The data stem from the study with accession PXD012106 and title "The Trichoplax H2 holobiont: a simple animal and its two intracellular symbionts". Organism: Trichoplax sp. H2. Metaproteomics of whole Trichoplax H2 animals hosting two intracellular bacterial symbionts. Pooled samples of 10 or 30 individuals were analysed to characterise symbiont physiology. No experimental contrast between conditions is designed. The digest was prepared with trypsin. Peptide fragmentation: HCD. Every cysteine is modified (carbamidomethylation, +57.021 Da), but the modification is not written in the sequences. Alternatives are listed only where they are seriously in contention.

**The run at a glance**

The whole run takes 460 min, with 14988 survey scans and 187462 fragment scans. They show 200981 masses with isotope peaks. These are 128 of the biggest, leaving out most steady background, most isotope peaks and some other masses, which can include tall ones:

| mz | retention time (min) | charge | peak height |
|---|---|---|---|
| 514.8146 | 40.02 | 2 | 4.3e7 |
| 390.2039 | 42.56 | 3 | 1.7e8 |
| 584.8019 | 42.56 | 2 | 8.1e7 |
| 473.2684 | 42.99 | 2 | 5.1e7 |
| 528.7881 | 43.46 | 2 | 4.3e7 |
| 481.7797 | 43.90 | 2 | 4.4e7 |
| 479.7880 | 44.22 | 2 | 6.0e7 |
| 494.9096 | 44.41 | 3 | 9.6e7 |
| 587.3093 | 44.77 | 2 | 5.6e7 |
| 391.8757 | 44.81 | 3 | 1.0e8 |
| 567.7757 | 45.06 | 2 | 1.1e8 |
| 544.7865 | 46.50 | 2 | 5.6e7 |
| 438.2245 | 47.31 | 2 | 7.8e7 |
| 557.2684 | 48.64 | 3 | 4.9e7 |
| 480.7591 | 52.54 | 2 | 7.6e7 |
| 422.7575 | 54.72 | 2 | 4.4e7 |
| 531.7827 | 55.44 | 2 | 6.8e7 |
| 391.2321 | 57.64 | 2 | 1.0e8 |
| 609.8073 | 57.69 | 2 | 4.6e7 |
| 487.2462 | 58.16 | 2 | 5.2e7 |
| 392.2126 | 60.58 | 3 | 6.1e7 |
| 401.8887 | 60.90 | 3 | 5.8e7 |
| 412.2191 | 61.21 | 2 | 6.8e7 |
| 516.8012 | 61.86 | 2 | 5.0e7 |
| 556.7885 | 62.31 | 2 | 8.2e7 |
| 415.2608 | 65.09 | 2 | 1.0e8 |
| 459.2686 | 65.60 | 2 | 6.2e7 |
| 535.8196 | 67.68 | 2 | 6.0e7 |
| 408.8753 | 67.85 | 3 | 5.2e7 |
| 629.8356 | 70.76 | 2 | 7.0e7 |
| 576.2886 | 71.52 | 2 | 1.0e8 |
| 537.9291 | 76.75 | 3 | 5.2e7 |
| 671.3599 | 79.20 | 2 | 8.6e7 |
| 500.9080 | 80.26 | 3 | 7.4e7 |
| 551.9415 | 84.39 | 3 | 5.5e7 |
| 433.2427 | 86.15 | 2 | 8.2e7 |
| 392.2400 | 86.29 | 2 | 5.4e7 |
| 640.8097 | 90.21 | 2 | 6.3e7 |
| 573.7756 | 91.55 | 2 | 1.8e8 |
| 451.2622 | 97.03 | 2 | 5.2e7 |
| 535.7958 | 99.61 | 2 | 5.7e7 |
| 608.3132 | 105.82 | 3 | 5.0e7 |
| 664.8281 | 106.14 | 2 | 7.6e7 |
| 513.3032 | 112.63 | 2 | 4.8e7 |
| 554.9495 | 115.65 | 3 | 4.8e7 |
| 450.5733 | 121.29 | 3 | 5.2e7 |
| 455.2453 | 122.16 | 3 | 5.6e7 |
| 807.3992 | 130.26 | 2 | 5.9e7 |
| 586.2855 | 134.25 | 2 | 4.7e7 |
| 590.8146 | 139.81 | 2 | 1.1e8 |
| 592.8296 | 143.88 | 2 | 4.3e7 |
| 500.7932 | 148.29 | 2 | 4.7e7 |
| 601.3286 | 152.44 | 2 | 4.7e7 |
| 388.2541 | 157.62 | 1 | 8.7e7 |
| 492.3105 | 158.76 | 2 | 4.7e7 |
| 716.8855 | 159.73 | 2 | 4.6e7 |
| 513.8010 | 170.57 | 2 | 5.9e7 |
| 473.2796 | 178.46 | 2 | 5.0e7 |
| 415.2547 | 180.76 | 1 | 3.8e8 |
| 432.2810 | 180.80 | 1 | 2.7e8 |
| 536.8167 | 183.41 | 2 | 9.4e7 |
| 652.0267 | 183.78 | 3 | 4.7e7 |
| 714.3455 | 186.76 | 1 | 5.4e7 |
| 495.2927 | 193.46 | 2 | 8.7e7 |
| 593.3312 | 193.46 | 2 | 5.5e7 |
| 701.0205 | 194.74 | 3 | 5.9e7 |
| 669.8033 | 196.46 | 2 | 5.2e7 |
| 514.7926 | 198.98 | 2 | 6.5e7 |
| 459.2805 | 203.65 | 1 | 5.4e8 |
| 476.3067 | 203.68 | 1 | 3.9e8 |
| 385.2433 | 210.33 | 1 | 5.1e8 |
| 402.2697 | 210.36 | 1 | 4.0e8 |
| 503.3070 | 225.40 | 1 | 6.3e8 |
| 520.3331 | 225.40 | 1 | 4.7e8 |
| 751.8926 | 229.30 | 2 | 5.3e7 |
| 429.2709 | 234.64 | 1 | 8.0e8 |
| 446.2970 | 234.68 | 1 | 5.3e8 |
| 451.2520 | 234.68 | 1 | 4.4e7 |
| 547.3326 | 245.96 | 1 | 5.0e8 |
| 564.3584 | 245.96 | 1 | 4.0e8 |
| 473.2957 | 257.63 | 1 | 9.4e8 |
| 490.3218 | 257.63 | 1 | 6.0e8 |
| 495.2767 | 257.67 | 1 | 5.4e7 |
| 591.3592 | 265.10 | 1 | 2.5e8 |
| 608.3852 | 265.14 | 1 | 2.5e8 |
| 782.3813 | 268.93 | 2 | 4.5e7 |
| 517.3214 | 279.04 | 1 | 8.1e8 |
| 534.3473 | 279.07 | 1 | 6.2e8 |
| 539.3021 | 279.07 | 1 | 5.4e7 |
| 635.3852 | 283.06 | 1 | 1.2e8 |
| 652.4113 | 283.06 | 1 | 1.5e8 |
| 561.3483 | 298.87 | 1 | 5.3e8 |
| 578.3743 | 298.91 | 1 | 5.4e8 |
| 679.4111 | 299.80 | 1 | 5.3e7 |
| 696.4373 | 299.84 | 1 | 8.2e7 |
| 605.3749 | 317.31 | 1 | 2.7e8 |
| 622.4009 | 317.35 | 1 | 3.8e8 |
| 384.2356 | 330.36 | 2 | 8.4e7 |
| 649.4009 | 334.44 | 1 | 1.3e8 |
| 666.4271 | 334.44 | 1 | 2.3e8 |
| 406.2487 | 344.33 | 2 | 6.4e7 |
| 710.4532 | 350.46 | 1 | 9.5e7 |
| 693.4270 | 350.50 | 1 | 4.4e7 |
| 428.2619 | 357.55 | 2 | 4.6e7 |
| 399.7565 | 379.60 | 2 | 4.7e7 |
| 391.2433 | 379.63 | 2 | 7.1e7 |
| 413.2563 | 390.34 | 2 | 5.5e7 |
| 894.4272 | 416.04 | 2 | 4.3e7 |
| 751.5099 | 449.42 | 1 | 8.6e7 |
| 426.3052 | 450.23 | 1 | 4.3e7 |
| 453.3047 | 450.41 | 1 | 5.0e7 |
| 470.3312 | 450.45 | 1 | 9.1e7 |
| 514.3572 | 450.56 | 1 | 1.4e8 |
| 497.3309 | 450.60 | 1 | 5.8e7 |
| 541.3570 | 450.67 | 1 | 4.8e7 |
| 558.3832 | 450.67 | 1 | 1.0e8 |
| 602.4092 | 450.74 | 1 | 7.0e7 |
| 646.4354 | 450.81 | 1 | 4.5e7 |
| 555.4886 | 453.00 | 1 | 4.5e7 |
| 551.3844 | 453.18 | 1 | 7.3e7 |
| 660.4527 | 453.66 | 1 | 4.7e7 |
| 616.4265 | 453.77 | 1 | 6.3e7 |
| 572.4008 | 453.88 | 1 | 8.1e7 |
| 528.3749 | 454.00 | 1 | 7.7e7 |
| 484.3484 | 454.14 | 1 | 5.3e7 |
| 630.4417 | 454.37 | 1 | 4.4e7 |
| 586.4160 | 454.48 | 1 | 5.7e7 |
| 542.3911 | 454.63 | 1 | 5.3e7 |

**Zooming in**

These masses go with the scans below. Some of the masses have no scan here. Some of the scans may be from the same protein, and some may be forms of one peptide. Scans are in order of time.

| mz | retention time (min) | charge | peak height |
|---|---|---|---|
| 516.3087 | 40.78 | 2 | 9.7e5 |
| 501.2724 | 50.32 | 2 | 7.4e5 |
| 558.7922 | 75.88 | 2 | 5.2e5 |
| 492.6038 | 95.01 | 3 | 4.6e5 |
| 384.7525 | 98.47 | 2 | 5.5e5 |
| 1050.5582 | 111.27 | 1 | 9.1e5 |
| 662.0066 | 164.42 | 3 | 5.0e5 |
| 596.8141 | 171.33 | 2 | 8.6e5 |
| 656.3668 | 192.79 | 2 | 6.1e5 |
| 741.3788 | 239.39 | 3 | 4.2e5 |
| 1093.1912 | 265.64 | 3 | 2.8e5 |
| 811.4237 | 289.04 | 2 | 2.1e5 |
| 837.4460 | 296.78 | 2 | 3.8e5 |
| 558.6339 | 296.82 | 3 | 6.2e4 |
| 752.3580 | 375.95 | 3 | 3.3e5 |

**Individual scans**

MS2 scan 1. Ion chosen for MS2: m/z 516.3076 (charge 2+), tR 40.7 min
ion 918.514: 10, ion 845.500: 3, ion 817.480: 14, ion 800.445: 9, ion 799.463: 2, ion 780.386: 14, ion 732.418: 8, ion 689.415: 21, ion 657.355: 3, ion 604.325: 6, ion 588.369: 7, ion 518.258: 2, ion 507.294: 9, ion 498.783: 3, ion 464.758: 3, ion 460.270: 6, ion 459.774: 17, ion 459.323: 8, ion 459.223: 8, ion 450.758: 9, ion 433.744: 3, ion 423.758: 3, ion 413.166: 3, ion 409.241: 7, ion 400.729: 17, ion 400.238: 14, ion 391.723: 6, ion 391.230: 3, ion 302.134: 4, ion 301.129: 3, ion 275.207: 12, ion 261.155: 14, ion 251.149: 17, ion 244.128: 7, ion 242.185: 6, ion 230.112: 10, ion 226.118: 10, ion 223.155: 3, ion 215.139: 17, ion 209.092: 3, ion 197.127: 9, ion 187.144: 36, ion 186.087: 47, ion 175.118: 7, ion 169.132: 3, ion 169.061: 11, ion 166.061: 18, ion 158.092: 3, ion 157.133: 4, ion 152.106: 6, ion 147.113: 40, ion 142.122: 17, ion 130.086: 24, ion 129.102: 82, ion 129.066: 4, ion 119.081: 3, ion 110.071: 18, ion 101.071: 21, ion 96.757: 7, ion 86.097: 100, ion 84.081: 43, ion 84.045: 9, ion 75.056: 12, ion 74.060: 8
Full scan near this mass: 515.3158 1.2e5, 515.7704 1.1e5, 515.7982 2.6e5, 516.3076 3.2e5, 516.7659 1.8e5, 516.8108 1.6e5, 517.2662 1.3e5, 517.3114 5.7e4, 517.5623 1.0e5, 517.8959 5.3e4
Hits:
1. LTQTEAIKK, 99%
What each peak is:
86.097: L/I immonium
129.102: y1-H2O
84.081: K-NH3 immonium
147.113: y1
187.144: a2
130.086: y1-NH3
101.071: Q immonium
689.415: y6
400.729: y7-NH3^2+
215.139: b2
400.238: y7-H2O^2+
817.480: y7
275.207: y2
230.112: internal TQ
918.514: y8
450.758: y8-H2O^2+
800.445: y7-NH3
507.294: precursor-H2O^2+
84.045: E-H2O immonium
197.127: b2-H2O
74.060: T immonium
459.323: y4
588.369: y5
409.241: y7^2+
242.185: internal IK
302.134: internal TEA
799.463: y7-H2O

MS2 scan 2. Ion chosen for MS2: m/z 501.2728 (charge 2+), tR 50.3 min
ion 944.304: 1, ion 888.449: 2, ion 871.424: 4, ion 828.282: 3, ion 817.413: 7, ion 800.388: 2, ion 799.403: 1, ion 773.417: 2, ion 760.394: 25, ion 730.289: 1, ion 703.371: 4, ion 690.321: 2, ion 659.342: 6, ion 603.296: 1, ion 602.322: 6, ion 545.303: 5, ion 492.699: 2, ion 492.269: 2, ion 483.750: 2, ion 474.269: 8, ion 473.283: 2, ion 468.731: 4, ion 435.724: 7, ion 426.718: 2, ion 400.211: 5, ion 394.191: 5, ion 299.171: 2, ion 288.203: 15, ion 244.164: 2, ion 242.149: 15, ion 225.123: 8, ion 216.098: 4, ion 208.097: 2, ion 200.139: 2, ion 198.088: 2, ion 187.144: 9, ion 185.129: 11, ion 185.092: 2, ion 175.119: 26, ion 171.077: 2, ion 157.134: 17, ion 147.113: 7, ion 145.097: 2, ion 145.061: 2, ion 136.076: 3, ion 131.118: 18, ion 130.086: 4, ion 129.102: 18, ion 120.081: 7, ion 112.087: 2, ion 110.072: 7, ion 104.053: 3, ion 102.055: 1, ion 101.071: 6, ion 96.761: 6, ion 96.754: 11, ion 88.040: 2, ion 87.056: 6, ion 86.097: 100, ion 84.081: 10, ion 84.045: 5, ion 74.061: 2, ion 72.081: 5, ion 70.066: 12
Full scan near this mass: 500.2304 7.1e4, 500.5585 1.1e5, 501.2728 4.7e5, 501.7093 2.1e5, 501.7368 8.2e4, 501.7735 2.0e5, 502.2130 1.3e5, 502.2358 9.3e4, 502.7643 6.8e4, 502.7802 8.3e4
Hits:
1. LANTQGEIR, 99%
What each peak is:
86.097: L/I immonium
175.119: y1
157.134: a2
288.203: y2
185.129: b2
474.269: y4
817.413: y7
435.724: y8-H2O^2+
87.056: N immonium
101.071: Q immonium
602.322: y5
84.045: E-H2O immonium
400.211: b4
703.371: y6
871.424: y8-NH3
216.098: internal NT
74.061: T immonium
112.087: R-NH3 immonium
888.449: y8
299.171: b3
492.269: precursor-H2O^2+
800.388: y7-NH3
198.088: internal NT-H2O
799.403: y7-H2O
102.055: E immonium

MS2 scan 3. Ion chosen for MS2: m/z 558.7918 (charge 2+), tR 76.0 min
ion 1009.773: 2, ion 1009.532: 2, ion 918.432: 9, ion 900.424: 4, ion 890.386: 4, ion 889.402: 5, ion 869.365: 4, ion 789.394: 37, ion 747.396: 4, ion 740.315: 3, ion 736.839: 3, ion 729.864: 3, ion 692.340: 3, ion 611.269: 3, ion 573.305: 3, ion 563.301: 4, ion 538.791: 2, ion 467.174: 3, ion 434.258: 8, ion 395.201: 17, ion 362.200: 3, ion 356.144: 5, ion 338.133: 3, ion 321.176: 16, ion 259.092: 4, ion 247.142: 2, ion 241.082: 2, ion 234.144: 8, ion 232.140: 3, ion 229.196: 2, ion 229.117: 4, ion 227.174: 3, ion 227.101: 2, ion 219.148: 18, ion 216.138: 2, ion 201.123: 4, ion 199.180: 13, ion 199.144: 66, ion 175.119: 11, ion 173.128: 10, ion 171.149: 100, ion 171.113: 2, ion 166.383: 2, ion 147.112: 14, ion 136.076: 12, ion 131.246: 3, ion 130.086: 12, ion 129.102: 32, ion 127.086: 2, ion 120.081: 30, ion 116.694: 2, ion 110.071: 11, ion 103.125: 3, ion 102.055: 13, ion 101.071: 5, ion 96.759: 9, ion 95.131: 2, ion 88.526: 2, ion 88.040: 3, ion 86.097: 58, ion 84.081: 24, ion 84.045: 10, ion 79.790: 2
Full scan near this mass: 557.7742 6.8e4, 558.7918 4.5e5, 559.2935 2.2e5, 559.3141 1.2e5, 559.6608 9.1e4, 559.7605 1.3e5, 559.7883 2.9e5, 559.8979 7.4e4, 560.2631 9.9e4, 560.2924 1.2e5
Hits:
1. VVEPEEISSK, 99%
What each peak is:
171.149: a2
199.144: b2
86.097: L/I immonium
789.394: y7
129.102: y1-H2O
84.081: K-NH3 immonium
395.201: y7^2+
321.176: y3
147.112: y1
102.055: E immonium
130.086: y1-NH3
84.045: E-H2O immonium
173.128: internal IS-CO
918.432: y8
434.258: y4
234.144: y2
356.144: internal EPE
259.092: internal EE
201.123: internal IS
229.117: internal VE
900.424: y8-H2O
563.301: y5
692.340: y6
338.133: internal EPE-H2O
241.082: internal EE-H2O
227.101: internal EP

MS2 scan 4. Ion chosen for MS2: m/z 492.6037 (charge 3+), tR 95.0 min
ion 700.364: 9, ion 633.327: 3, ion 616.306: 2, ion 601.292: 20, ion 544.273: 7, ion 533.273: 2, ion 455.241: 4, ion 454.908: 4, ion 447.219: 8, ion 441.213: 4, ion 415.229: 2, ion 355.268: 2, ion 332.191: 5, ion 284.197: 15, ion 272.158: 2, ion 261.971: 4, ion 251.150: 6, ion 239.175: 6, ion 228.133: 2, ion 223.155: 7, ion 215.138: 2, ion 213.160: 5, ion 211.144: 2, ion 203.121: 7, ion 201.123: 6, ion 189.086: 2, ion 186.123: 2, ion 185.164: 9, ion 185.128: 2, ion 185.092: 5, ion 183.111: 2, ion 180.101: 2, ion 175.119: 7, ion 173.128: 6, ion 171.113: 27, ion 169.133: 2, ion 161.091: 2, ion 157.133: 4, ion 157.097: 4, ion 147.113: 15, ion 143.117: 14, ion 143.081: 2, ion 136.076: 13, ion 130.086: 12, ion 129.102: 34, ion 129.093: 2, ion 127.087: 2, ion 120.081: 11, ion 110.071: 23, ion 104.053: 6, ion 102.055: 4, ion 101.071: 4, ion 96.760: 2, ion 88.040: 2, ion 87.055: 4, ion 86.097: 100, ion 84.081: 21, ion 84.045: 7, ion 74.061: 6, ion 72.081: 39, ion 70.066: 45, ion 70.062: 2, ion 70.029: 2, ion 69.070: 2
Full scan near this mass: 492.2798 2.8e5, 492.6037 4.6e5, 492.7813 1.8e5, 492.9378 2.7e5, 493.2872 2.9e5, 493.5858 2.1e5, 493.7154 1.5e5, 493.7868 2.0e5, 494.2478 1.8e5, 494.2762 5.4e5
Hits:
1. LPSIALHQNSPGNK, 90%
What each peak is:
86.097: L/I immonium
70.066: P immonium
129.102: y1-H2O
110.071: H immonium
84.081: K-NH3 immonium
147.113: y1
130.086: y1-NH3
84.045: Q-NH3 immonium
74.061: y1^2+
455.241: y13^3+ 13C
454.908: y13^3+
441.213: y8^2+
101.071: Q immonium
87.055: N immonium
633.327: y12^2+
415.229: y4
272.158: internal SIA
211.144: b2
533.273: y10^2+
616.306: y6

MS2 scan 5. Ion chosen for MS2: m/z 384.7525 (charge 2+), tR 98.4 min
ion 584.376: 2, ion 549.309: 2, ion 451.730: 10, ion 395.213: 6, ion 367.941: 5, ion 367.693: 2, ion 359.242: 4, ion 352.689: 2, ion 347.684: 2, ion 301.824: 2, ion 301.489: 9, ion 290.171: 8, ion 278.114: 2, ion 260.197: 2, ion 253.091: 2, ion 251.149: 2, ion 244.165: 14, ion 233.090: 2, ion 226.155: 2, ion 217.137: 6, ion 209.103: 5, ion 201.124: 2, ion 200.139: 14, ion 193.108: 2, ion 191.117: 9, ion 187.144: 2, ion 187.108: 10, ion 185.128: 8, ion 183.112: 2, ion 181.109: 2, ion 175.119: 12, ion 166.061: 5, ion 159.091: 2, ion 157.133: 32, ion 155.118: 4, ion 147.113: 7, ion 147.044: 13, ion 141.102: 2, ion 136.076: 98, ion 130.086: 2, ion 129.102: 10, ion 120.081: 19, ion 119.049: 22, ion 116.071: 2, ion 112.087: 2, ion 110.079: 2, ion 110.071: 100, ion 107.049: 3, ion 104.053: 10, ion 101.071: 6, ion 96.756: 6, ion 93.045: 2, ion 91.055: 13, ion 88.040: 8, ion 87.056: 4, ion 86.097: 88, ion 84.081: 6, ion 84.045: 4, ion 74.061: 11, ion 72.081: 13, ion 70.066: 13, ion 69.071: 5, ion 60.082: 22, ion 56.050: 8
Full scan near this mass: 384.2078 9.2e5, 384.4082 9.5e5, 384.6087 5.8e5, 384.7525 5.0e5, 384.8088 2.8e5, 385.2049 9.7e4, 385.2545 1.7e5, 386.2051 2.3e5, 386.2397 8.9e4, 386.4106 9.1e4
Hits:
1. AIQVLPK, 65%
What each peak is:
86.097: L/I immonium
157.133: a2
244.165: y2
72.081: V immonium
70.066: P immonium
129.102: y1-H2O
185.128: b2
147.113: y1
84.081: K-NH3 immonium
101.071: Q immonium
84.045: Q-NH3 immonium
226.155: y2-H2O
584.376: y5
130.086: y1-NH3

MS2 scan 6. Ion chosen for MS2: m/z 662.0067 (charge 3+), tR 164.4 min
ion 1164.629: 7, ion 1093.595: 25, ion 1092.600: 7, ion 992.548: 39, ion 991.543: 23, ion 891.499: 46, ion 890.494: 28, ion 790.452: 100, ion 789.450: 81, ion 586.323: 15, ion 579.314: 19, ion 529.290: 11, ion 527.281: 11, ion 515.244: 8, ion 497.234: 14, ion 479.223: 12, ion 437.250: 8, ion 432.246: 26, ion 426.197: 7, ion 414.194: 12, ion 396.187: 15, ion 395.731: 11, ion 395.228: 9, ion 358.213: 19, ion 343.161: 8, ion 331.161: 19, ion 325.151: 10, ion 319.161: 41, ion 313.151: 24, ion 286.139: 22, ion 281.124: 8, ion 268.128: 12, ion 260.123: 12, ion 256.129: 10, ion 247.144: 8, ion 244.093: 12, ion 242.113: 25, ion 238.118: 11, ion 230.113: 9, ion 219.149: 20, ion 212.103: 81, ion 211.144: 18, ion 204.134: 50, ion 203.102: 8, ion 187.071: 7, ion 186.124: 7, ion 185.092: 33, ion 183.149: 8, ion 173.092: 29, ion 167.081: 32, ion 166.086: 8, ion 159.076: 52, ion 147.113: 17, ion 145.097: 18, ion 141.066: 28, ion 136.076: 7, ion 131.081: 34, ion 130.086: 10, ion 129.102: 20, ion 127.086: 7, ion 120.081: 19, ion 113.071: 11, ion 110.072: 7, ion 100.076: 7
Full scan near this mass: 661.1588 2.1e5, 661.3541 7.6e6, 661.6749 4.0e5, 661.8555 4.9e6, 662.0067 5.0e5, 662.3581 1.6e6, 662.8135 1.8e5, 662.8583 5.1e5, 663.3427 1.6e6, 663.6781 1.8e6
Hits:
1. GTSATSTPTTSTTTTSAIAVK, 90%
What each peak is:
790.452: y8
159.076: b2
891.499: y9
992.548: y10
131.081: a2
141.066: b2-H2O
147.113: y1
395.731: y8^2+
130.086: y1-NH3
437.250: y9-H2O^2+

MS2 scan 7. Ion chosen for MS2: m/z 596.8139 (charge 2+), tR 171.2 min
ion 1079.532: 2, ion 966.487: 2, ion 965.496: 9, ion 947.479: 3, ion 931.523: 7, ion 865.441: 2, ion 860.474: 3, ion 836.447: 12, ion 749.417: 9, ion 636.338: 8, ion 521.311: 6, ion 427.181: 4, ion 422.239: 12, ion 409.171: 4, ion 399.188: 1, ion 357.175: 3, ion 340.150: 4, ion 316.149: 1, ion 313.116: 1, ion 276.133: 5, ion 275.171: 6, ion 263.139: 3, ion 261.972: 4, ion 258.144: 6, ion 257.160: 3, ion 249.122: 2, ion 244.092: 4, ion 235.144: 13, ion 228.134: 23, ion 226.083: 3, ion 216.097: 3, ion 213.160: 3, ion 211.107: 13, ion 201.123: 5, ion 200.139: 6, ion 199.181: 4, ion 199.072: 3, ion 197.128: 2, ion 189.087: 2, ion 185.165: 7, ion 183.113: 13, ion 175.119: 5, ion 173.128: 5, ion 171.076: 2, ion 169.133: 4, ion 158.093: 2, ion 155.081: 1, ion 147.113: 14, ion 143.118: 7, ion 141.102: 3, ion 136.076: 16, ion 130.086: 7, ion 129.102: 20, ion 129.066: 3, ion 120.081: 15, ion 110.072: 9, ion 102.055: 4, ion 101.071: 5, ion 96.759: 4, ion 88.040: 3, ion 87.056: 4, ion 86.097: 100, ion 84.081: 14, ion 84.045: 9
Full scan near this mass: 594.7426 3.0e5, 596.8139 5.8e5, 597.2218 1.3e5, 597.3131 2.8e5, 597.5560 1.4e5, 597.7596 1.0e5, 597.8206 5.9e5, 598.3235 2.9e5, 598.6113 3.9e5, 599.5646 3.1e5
Hits:
1. LNESLDVFQK, 99%
What each peak is:
86.097: L/I immonium
228.134: b2
129.102: y1-H2O
120.081: F immonium
147.113: y1
84.081: K-NH3 immonium
183.113: internal SL-H2O
211.107: b2-NH3
836.447: y7
422.239: y3
965.496: y8
84.045: E-H2O immonium
749.417: y6
636.338: y5
130.086: y1-NH3
275.171: y2
258.144: y2-NH3
521.311: y4
200.139: a2
201.123: internal SL
101.071: Q immonium
173.128: internal SL-CO
276.133: internal FQ
87.056: N immonium
244.092: internal NE
102.055: E immonium
340.150: b3-NH3
427.181: b4-NH3
357.175: b3
257.160: y2-H2O
226.083: internal NE-H2O
216.097: internal NE-CO
88.040: D immonium
947.479: y8-H2O
1079.532: y9
316.149: internal SLD

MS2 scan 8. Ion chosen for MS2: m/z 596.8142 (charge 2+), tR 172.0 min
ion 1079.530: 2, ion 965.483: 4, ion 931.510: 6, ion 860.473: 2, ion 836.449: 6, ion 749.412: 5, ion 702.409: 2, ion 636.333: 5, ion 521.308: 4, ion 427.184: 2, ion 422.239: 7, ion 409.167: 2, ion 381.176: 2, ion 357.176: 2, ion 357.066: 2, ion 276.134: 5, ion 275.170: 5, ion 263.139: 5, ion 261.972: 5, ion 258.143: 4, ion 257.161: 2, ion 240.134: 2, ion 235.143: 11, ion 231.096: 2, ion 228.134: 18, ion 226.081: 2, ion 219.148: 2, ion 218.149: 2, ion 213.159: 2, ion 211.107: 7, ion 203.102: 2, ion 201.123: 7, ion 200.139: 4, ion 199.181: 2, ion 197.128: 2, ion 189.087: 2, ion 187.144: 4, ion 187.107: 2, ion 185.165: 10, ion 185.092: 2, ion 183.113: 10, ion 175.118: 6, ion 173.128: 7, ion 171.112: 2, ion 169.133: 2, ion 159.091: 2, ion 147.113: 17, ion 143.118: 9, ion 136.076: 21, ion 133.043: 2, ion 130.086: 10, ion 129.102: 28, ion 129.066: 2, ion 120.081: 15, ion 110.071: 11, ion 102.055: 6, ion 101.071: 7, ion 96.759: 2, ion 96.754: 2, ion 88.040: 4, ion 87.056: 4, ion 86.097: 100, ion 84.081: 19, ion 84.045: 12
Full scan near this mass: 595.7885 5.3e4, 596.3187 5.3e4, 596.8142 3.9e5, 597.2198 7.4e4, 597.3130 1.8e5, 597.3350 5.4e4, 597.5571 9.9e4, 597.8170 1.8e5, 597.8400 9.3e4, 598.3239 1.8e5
The same precursor as scan 7. Shared peaks include that scan's y2, y3, y4, y5, y6, y7, y8 and y9.
Hits:
1. LNESLDVFQK, 99%
What each peak is:
86.097: L/I immonium
129.102: y1-H2O
84.081: K-NH3 immonium
228.134: b2
147.113: y1
120.081: F immonium
84.045: E-H2O immonium
130.086: y1-NH3
183.113: internal SL-H2O
211.107: b2-NH3
173.128: internal SL-CO
101.071: Q immonium
422.239: y3
201.123: internal SL
836.449: y7
102.055: E immonium
636.333: y5
749.412: y6
276.134: internal FQ
275.170: y2
521.308: y4
965.483: y8
258.143: y2-NH3
87.056: N immonium
200.139: a2
88.040: D immonium
357.176: b3
257.161: y2-H2O
427.184: b4-NH3
1079.530: y9

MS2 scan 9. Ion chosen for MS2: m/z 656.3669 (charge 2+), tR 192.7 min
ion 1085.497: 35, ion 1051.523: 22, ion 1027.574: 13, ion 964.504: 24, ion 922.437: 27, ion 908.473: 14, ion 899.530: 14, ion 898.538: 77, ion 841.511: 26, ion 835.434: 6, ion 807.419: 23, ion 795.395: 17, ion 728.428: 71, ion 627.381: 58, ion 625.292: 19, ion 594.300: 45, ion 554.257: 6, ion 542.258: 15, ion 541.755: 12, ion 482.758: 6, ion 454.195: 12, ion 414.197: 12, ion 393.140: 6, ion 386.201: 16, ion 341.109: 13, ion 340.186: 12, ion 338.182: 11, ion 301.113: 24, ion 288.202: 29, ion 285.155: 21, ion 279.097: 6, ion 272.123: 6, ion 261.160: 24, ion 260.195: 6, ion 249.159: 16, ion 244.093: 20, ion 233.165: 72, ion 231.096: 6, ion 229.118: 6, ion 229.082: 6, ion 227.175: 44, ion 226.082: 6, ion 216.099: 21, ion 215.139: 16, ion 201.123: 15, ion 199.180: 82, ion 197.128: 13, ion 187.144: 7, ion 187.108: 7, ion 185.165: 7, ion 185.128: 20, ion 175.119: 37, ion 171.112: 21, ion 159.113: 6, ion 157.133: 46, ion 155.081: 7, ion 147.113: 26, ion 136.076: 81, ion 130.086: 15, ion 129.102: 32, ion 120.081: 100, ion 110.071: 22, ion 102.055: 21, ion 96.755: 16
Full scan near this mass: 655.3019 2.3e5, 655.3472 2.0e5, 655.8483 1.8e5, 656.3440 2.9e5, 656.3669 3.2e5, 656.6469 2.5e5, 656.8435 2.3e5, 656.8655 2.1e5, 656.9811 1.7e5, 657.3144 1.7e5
Hits:
1. LGNEGITPLEIR, 99%
What each peak is:
898.538: y8
728.428: y6
627.381: y5
175.119: y1
288.202: y2
841.511: y7
301.113: internal GNE
285.155: b3
171.112: b2
102.055: E immonium
386.201: a4
1027.574: y9
414.197: b4
454.195: b5-NH3
340.186: internal PLE

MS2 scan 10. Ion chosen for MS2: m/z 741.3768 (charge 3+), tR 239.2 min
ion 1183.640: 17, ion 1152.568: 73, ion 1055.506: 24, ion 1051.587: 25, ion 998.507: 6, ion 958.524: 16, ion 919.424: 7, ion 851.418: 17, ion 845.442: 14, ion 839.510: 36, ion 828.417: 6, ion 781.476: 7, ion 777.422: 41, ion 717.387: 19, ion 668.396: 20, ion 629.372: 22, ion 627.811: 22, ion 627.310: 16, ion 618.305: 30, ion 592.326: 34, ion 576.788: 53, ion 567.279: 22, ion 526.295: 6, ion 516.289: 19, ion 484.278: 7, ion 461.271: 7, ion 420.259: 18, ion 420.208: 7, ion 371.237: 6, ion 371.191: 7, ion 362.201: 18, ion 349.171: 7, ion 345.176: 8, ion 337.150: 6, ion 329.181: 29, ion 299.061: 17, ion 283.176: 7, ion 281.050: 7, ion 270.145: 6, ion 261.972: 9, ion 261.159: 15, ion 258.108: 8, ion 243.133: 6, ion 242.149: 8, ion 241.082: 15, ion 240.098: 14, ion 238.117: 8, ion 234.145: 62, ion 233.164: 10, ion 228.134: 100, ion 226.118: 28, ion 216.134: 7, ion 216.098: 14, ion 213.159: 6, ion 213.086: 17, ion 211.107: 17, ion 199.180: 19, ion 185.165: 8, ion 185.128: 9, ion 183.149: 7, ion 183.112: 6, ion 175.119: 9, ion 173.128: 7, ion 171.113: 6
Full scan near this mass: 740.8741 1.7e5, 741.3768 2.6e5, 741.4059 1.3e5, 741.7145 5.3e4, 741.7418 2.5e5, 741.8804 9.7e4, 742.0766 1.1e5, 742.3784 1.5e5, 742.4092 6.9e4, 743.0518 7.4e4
Hits:
1. VIQDSELEEQPDPLILNNR, 80%
What each peak is:
839.510: y7
1051.587: y9
629.372: y5
516.289: y4
420.259: y7^2+
175.119: y1
185.165: a2
526.295: y9^2+
213.159: b2
Likely interfering peptide: LNTPGFGNIFADSK (2+, m/z 740.87): b2 228.134, y2 234.145, b3 329.181, y3 349.171, y4 420.208, y5 567.279, y11 1152.568

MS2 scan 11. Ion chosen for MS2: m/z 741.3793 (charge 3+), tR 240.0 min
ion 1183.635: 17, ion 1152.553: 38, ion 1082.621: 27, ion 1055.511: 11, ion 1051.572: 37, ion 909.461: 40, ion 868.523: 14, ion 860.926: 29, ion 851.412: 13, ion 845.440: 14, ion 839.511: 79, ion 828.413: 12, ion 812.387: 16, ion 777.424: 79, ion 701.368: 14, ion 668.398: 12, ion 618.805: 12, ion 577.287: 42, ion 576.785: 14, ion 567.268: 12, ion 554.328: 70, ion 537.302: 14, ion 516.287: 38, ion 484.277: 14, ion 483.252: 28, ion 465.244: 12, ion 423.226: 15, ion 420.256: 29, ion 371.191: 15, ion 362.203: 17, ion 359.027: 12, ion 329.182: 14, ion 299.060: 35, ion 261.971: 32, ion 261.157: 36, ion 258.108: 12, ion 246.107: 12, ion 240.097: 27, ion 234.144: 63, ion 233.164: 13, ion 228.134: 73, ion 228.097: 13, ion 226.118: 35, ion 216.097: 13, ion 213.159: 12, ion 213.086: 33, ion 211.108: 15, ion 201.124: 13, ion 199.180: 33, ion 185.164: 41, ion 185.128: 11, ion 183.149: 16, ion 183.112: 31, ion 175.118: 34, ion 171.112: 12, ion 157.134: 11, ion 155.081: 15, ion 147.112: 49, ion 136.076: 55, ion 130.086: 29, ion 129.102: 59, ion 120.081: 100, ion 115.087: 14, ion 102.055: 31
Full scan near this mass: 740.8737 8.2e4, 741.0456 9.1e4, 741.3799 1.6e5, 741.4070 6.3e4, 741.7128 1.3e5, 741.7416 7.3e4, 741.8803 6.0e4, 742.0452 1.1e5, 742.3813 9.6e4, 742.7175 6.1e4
Hits:
1. VIQDSELEEQPDPLILNNR, 85%
What each peak is:
839.511: y7
185.164: a2
516.287: y4
175.118: y1
102.055: E immonium
420.256: y7^2+
213.159: b2

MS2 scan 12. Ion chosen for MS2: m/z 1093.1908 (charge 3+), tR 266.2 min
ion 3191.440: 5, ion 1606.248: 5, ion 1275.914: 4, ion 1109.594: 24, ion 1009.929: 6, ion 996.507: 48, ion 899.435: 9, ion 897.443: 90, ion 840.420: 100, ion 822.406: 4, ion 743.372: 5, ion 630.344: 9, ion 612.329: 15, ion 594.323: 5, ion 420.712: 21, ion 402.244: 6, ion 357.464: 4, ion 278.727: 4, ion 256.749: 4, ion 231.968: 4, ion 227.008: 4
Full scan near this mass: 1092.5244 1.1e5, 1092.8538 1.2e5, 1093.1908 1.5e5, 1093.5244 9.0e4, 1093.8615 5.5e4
Hits: unknown

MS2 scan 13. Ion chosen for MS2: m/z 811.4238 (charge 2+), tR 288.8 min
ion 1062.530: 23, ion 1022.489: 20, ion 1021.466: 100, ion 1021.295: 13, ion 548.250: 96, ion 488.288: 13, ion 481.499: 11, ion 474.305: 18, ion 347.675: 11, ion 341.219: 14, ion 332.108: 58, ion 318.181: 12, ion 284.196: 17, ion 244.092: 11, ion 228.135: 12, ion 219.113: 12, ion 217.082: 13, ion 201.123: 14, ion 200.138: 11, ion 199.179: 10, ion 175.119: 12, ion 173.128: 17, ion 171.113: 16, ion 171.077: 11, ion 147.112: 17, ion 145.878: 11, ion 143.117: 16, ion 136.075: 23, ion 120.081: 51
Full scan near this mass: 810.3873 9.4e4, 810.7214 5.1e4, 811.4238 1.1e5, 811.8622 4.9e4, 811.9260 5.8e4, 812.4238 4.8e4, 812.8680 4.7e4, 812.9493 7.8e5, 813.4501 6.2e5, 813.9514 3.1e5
Hits:
1. GILFAVPGAFTPGCSK, 80%
What each peak is:
1021.466: y10
548.250: y5
120.081: F immonium
284.196: b3
147.112: y1
143.117: a2
171.113: b2
318.181: internal FAV
219.113: internal FA

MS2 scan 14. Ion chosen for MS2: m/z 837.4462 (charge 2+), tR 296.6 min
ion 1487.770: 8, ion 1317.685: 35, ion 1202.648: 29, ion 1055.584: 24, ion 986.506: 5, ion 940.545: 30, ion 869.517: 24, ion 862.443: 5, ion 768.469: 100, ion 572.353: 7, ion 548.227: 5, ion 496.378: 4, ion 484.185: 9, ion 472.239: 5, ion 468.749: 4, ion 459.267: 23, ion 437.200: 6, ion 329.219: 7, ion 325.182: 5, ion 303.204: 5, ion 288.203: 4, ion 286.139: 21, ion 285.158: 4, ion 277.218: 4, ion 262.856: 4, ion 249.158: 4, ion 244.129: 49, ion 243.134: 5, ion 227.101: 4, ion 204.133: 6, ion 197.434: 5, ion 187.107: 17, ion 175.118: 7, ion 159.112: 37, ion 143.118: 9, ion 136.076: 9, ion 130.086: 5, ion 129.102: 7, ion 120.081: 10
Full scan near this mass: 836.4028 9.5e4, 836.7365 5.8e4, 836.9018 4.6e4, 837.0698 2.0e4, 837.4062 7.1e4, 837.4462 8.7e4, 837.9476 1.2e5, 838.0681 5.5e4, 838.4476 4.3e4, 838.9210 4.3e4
Hits:
1. SVGLDFDATPVLGNIR, 99%
What each peak is:
768.469: y7
244.129: b3
159.112: a2
1317.685: y12
940.545: y9
1202.648: y11
1055.584: y10
869.517: y8
459.267: y4
286.139: internal GLD
187.107: b2
120.081: F immonium
1487.770: y14
175.118: y1
572.353: y5
472.239: b5
288.203: y2

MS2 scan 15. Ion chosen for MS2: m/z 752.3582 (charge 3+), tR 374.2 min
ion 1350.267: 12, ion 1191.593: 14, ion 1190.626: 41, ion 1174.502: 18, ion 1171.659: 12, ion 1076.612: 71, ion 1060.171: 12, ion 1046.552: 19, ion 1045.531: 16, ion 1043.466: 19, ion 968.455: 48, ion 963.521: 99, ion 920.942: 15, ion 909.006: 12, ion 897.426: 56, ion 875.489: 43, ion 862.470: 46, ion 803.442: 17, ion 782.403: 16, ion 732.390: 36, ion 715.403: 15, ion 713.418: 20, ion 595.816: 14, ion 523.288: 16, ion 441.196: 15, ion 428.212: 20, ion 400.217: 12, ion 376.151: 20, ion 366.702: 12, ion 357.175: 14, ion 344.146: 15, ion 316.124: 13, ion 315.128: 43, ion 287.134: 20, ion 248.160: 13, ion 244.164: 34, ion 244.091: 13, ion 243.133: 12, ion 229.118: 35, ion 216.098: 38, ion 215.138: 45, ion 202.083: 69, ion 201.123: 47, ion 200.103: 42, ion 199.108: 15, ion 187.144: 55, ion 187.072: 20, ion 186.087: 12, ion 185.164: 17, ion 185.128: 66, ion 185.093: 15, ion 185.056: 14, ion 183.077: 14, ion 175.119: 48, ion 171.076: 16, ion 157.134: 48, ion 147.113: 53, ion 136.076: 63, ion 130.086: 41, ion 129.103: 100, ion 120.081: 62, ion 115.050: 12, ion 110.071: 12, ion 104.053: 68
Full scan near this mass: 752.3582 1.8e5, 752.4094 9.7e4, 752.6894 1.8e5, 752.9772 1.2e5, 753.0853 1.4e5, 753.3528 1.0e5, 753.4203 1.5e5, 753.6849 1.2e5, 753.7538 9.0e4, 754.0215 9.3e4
Hits:
1. SNNVDDRLEMLADTSAQFTK, 99%
What each peak is:
129.103: y1-H2O
202.083: b2
104.053: M immonium
120.081: F immonium
897.426: y8
147.113: y1
968.455: y9
130.086: y1-NH3
287.134: internal SAQ
1043.466: b9
1174.502: b10
523.288: y4
782.403: y7
920.942: y16^2+
185.056: b2-NH3
316.124: b3
248.160: y2

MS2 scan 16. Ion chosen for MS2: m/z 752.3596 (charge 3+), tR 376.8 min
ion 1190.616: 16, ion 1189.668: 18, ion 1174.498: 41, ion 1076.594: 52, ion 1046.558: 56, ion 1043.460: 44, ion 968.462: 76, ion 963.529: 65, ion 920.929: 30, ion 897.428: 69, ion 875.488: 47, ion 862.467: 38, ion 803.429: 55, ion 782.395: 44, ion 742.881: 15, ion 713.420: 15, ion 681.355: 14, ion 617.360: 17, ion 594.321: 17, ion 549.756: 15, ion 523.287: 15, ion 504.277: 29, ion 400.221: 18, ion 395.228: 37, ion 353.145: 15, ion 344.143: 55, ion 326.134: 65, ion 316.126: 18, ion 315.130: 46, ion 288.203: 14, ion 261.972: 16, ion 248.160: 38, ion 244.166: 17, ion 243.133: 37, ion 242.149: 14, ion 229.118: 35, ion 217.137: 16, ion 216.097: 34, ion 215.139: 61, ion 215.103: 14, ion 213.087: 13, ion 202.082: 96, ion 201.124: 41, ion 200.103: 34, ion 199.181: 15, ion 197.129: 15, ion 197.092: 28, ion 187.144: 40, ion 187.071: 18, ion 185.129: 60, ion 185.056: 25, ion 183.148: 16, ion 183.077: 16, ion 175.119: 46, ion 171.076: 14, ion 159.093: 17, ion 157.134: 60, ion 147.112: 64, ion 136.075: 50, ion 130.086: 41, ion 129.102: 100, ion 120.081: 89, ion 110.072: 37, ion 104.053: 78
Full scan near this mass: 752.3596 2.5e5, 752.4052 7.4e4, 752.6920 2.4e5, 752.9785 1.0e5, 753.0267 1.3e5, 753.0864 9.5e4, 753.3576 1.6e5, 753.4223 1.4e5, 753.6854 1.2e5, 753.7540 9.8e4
Same precursor as scan 15, but 3 min later. Recurring here: that scan's b10, y1, y2, y4, y7, y8, y9 and y16^2+.
Hits:
1. SNNVDDRLEMLADTSAQFTK, 99%
What each peak is:
129.102: y1-H2O
202.082: b2
120.081: F immonium
104.053: M immonium
968.462: y9
897.428: y8
147.112: y1
782.395: y7
1043.460: b9
1174.498: b10
130.086: y1-NH3
248.160: y2
395.228: y3
920.929: y16^2+
185.056: b2-NH3
316.126: b3
594.321: y5
523.287: y4
681.355: y6

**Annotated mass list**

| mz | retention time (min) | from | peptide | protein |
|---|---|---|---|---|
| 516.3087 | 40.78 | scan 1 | LTQTEAIKK | Delta(24)-sterol reductase (B3S3T6) |
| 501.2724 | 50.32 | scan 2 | LANTQGEIR | Arginine-glutamic acid dipeptide repeats protein (B3S020) |
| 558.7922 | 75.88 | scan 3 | VVEPEEISSK | Methanethiol oxidase (B3RMA7) |
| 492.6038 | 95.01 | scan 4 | LPSIALHQNSPGNK | Peroxiredoxin-5 (B3RM02) |
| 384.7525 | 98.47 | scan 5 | AIQVLPK (uncertain) | Methanethiol oxidase (B3RMA7), if the peptide is right |
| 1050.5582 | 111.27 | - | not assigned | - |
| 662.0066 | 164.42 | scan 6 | GTSATSTPTTSTTTTSAIAVK | Arginine-glutamic acid dipeptide repeats protein (B3S020) |
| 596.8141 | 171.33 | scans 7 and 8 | LNESLDVFQK | Delta(24)-sterol reductase (B3S3T6) |
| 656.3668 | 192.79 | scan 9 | LGNEGITPLEIR | Methanethiol oxidase (B3RMA7) |
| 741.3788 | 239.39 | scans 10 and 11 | VIQDSELEEQPDPLILNNR | Methanethiol oxidase (B3RMA7) |
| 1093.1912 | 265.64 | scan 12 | not assigned | - |
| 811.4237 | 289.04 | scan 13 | GILFAVPGAFTPGCSK (uncertain) | Peroxiredoxin-5 (B3RM02), if the peptide is right |
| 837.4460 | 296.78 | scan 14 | SVGLDFDATPVLGNIR | Peroxiredoxin-5 (B3RM02) |
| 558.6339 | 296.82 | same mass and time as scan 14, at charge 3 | SVGLDFDATPVLGNIR | Peroxiredoxin-5 (B3RM02) |
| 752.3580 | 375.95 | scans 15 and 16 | SNNVDDRLEMLADTSAQFTK | Peroxiredoxin-5 (B3RM02) |

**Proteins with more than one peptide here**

- Scans 1, 7 and 8: 2 peptides of Delta(24)-sterol reductase (TRIADDRAFT_50623, B3S3T6, Trichoplax adhaerens). These scans cover residues 340-348 and 366-375 of its 490 residues.
- Scans 2 and 6: 2 peptides of Arginine-glutamic acid dipeptide repeats protein (TRIADDRAFT_57654, B3S020, Trichoplax adhaerens). These scans cover residues 139-147 and 579-599 of its 871 residues.
- Scans 3, 9 and 11: 3 peptides of Methanethiol oxidase (TRIADDRAFT_19817, B3RMA7, Trichoplax adhaerens). These scans cover residues 121-130, 244-255 and 364-382 of its 472 residues. Scans 5 and 10 may belong here too.
- Scans 4, 14, 15 and 16: 3 peptides of Peroxiredoxin-5 (TRIADDRAFT_18263, B3RM02, Trichoplax adhaerens). These scans cover residues 29-42 and 107-142 of its 180 residues. Scan 13 may belong here too.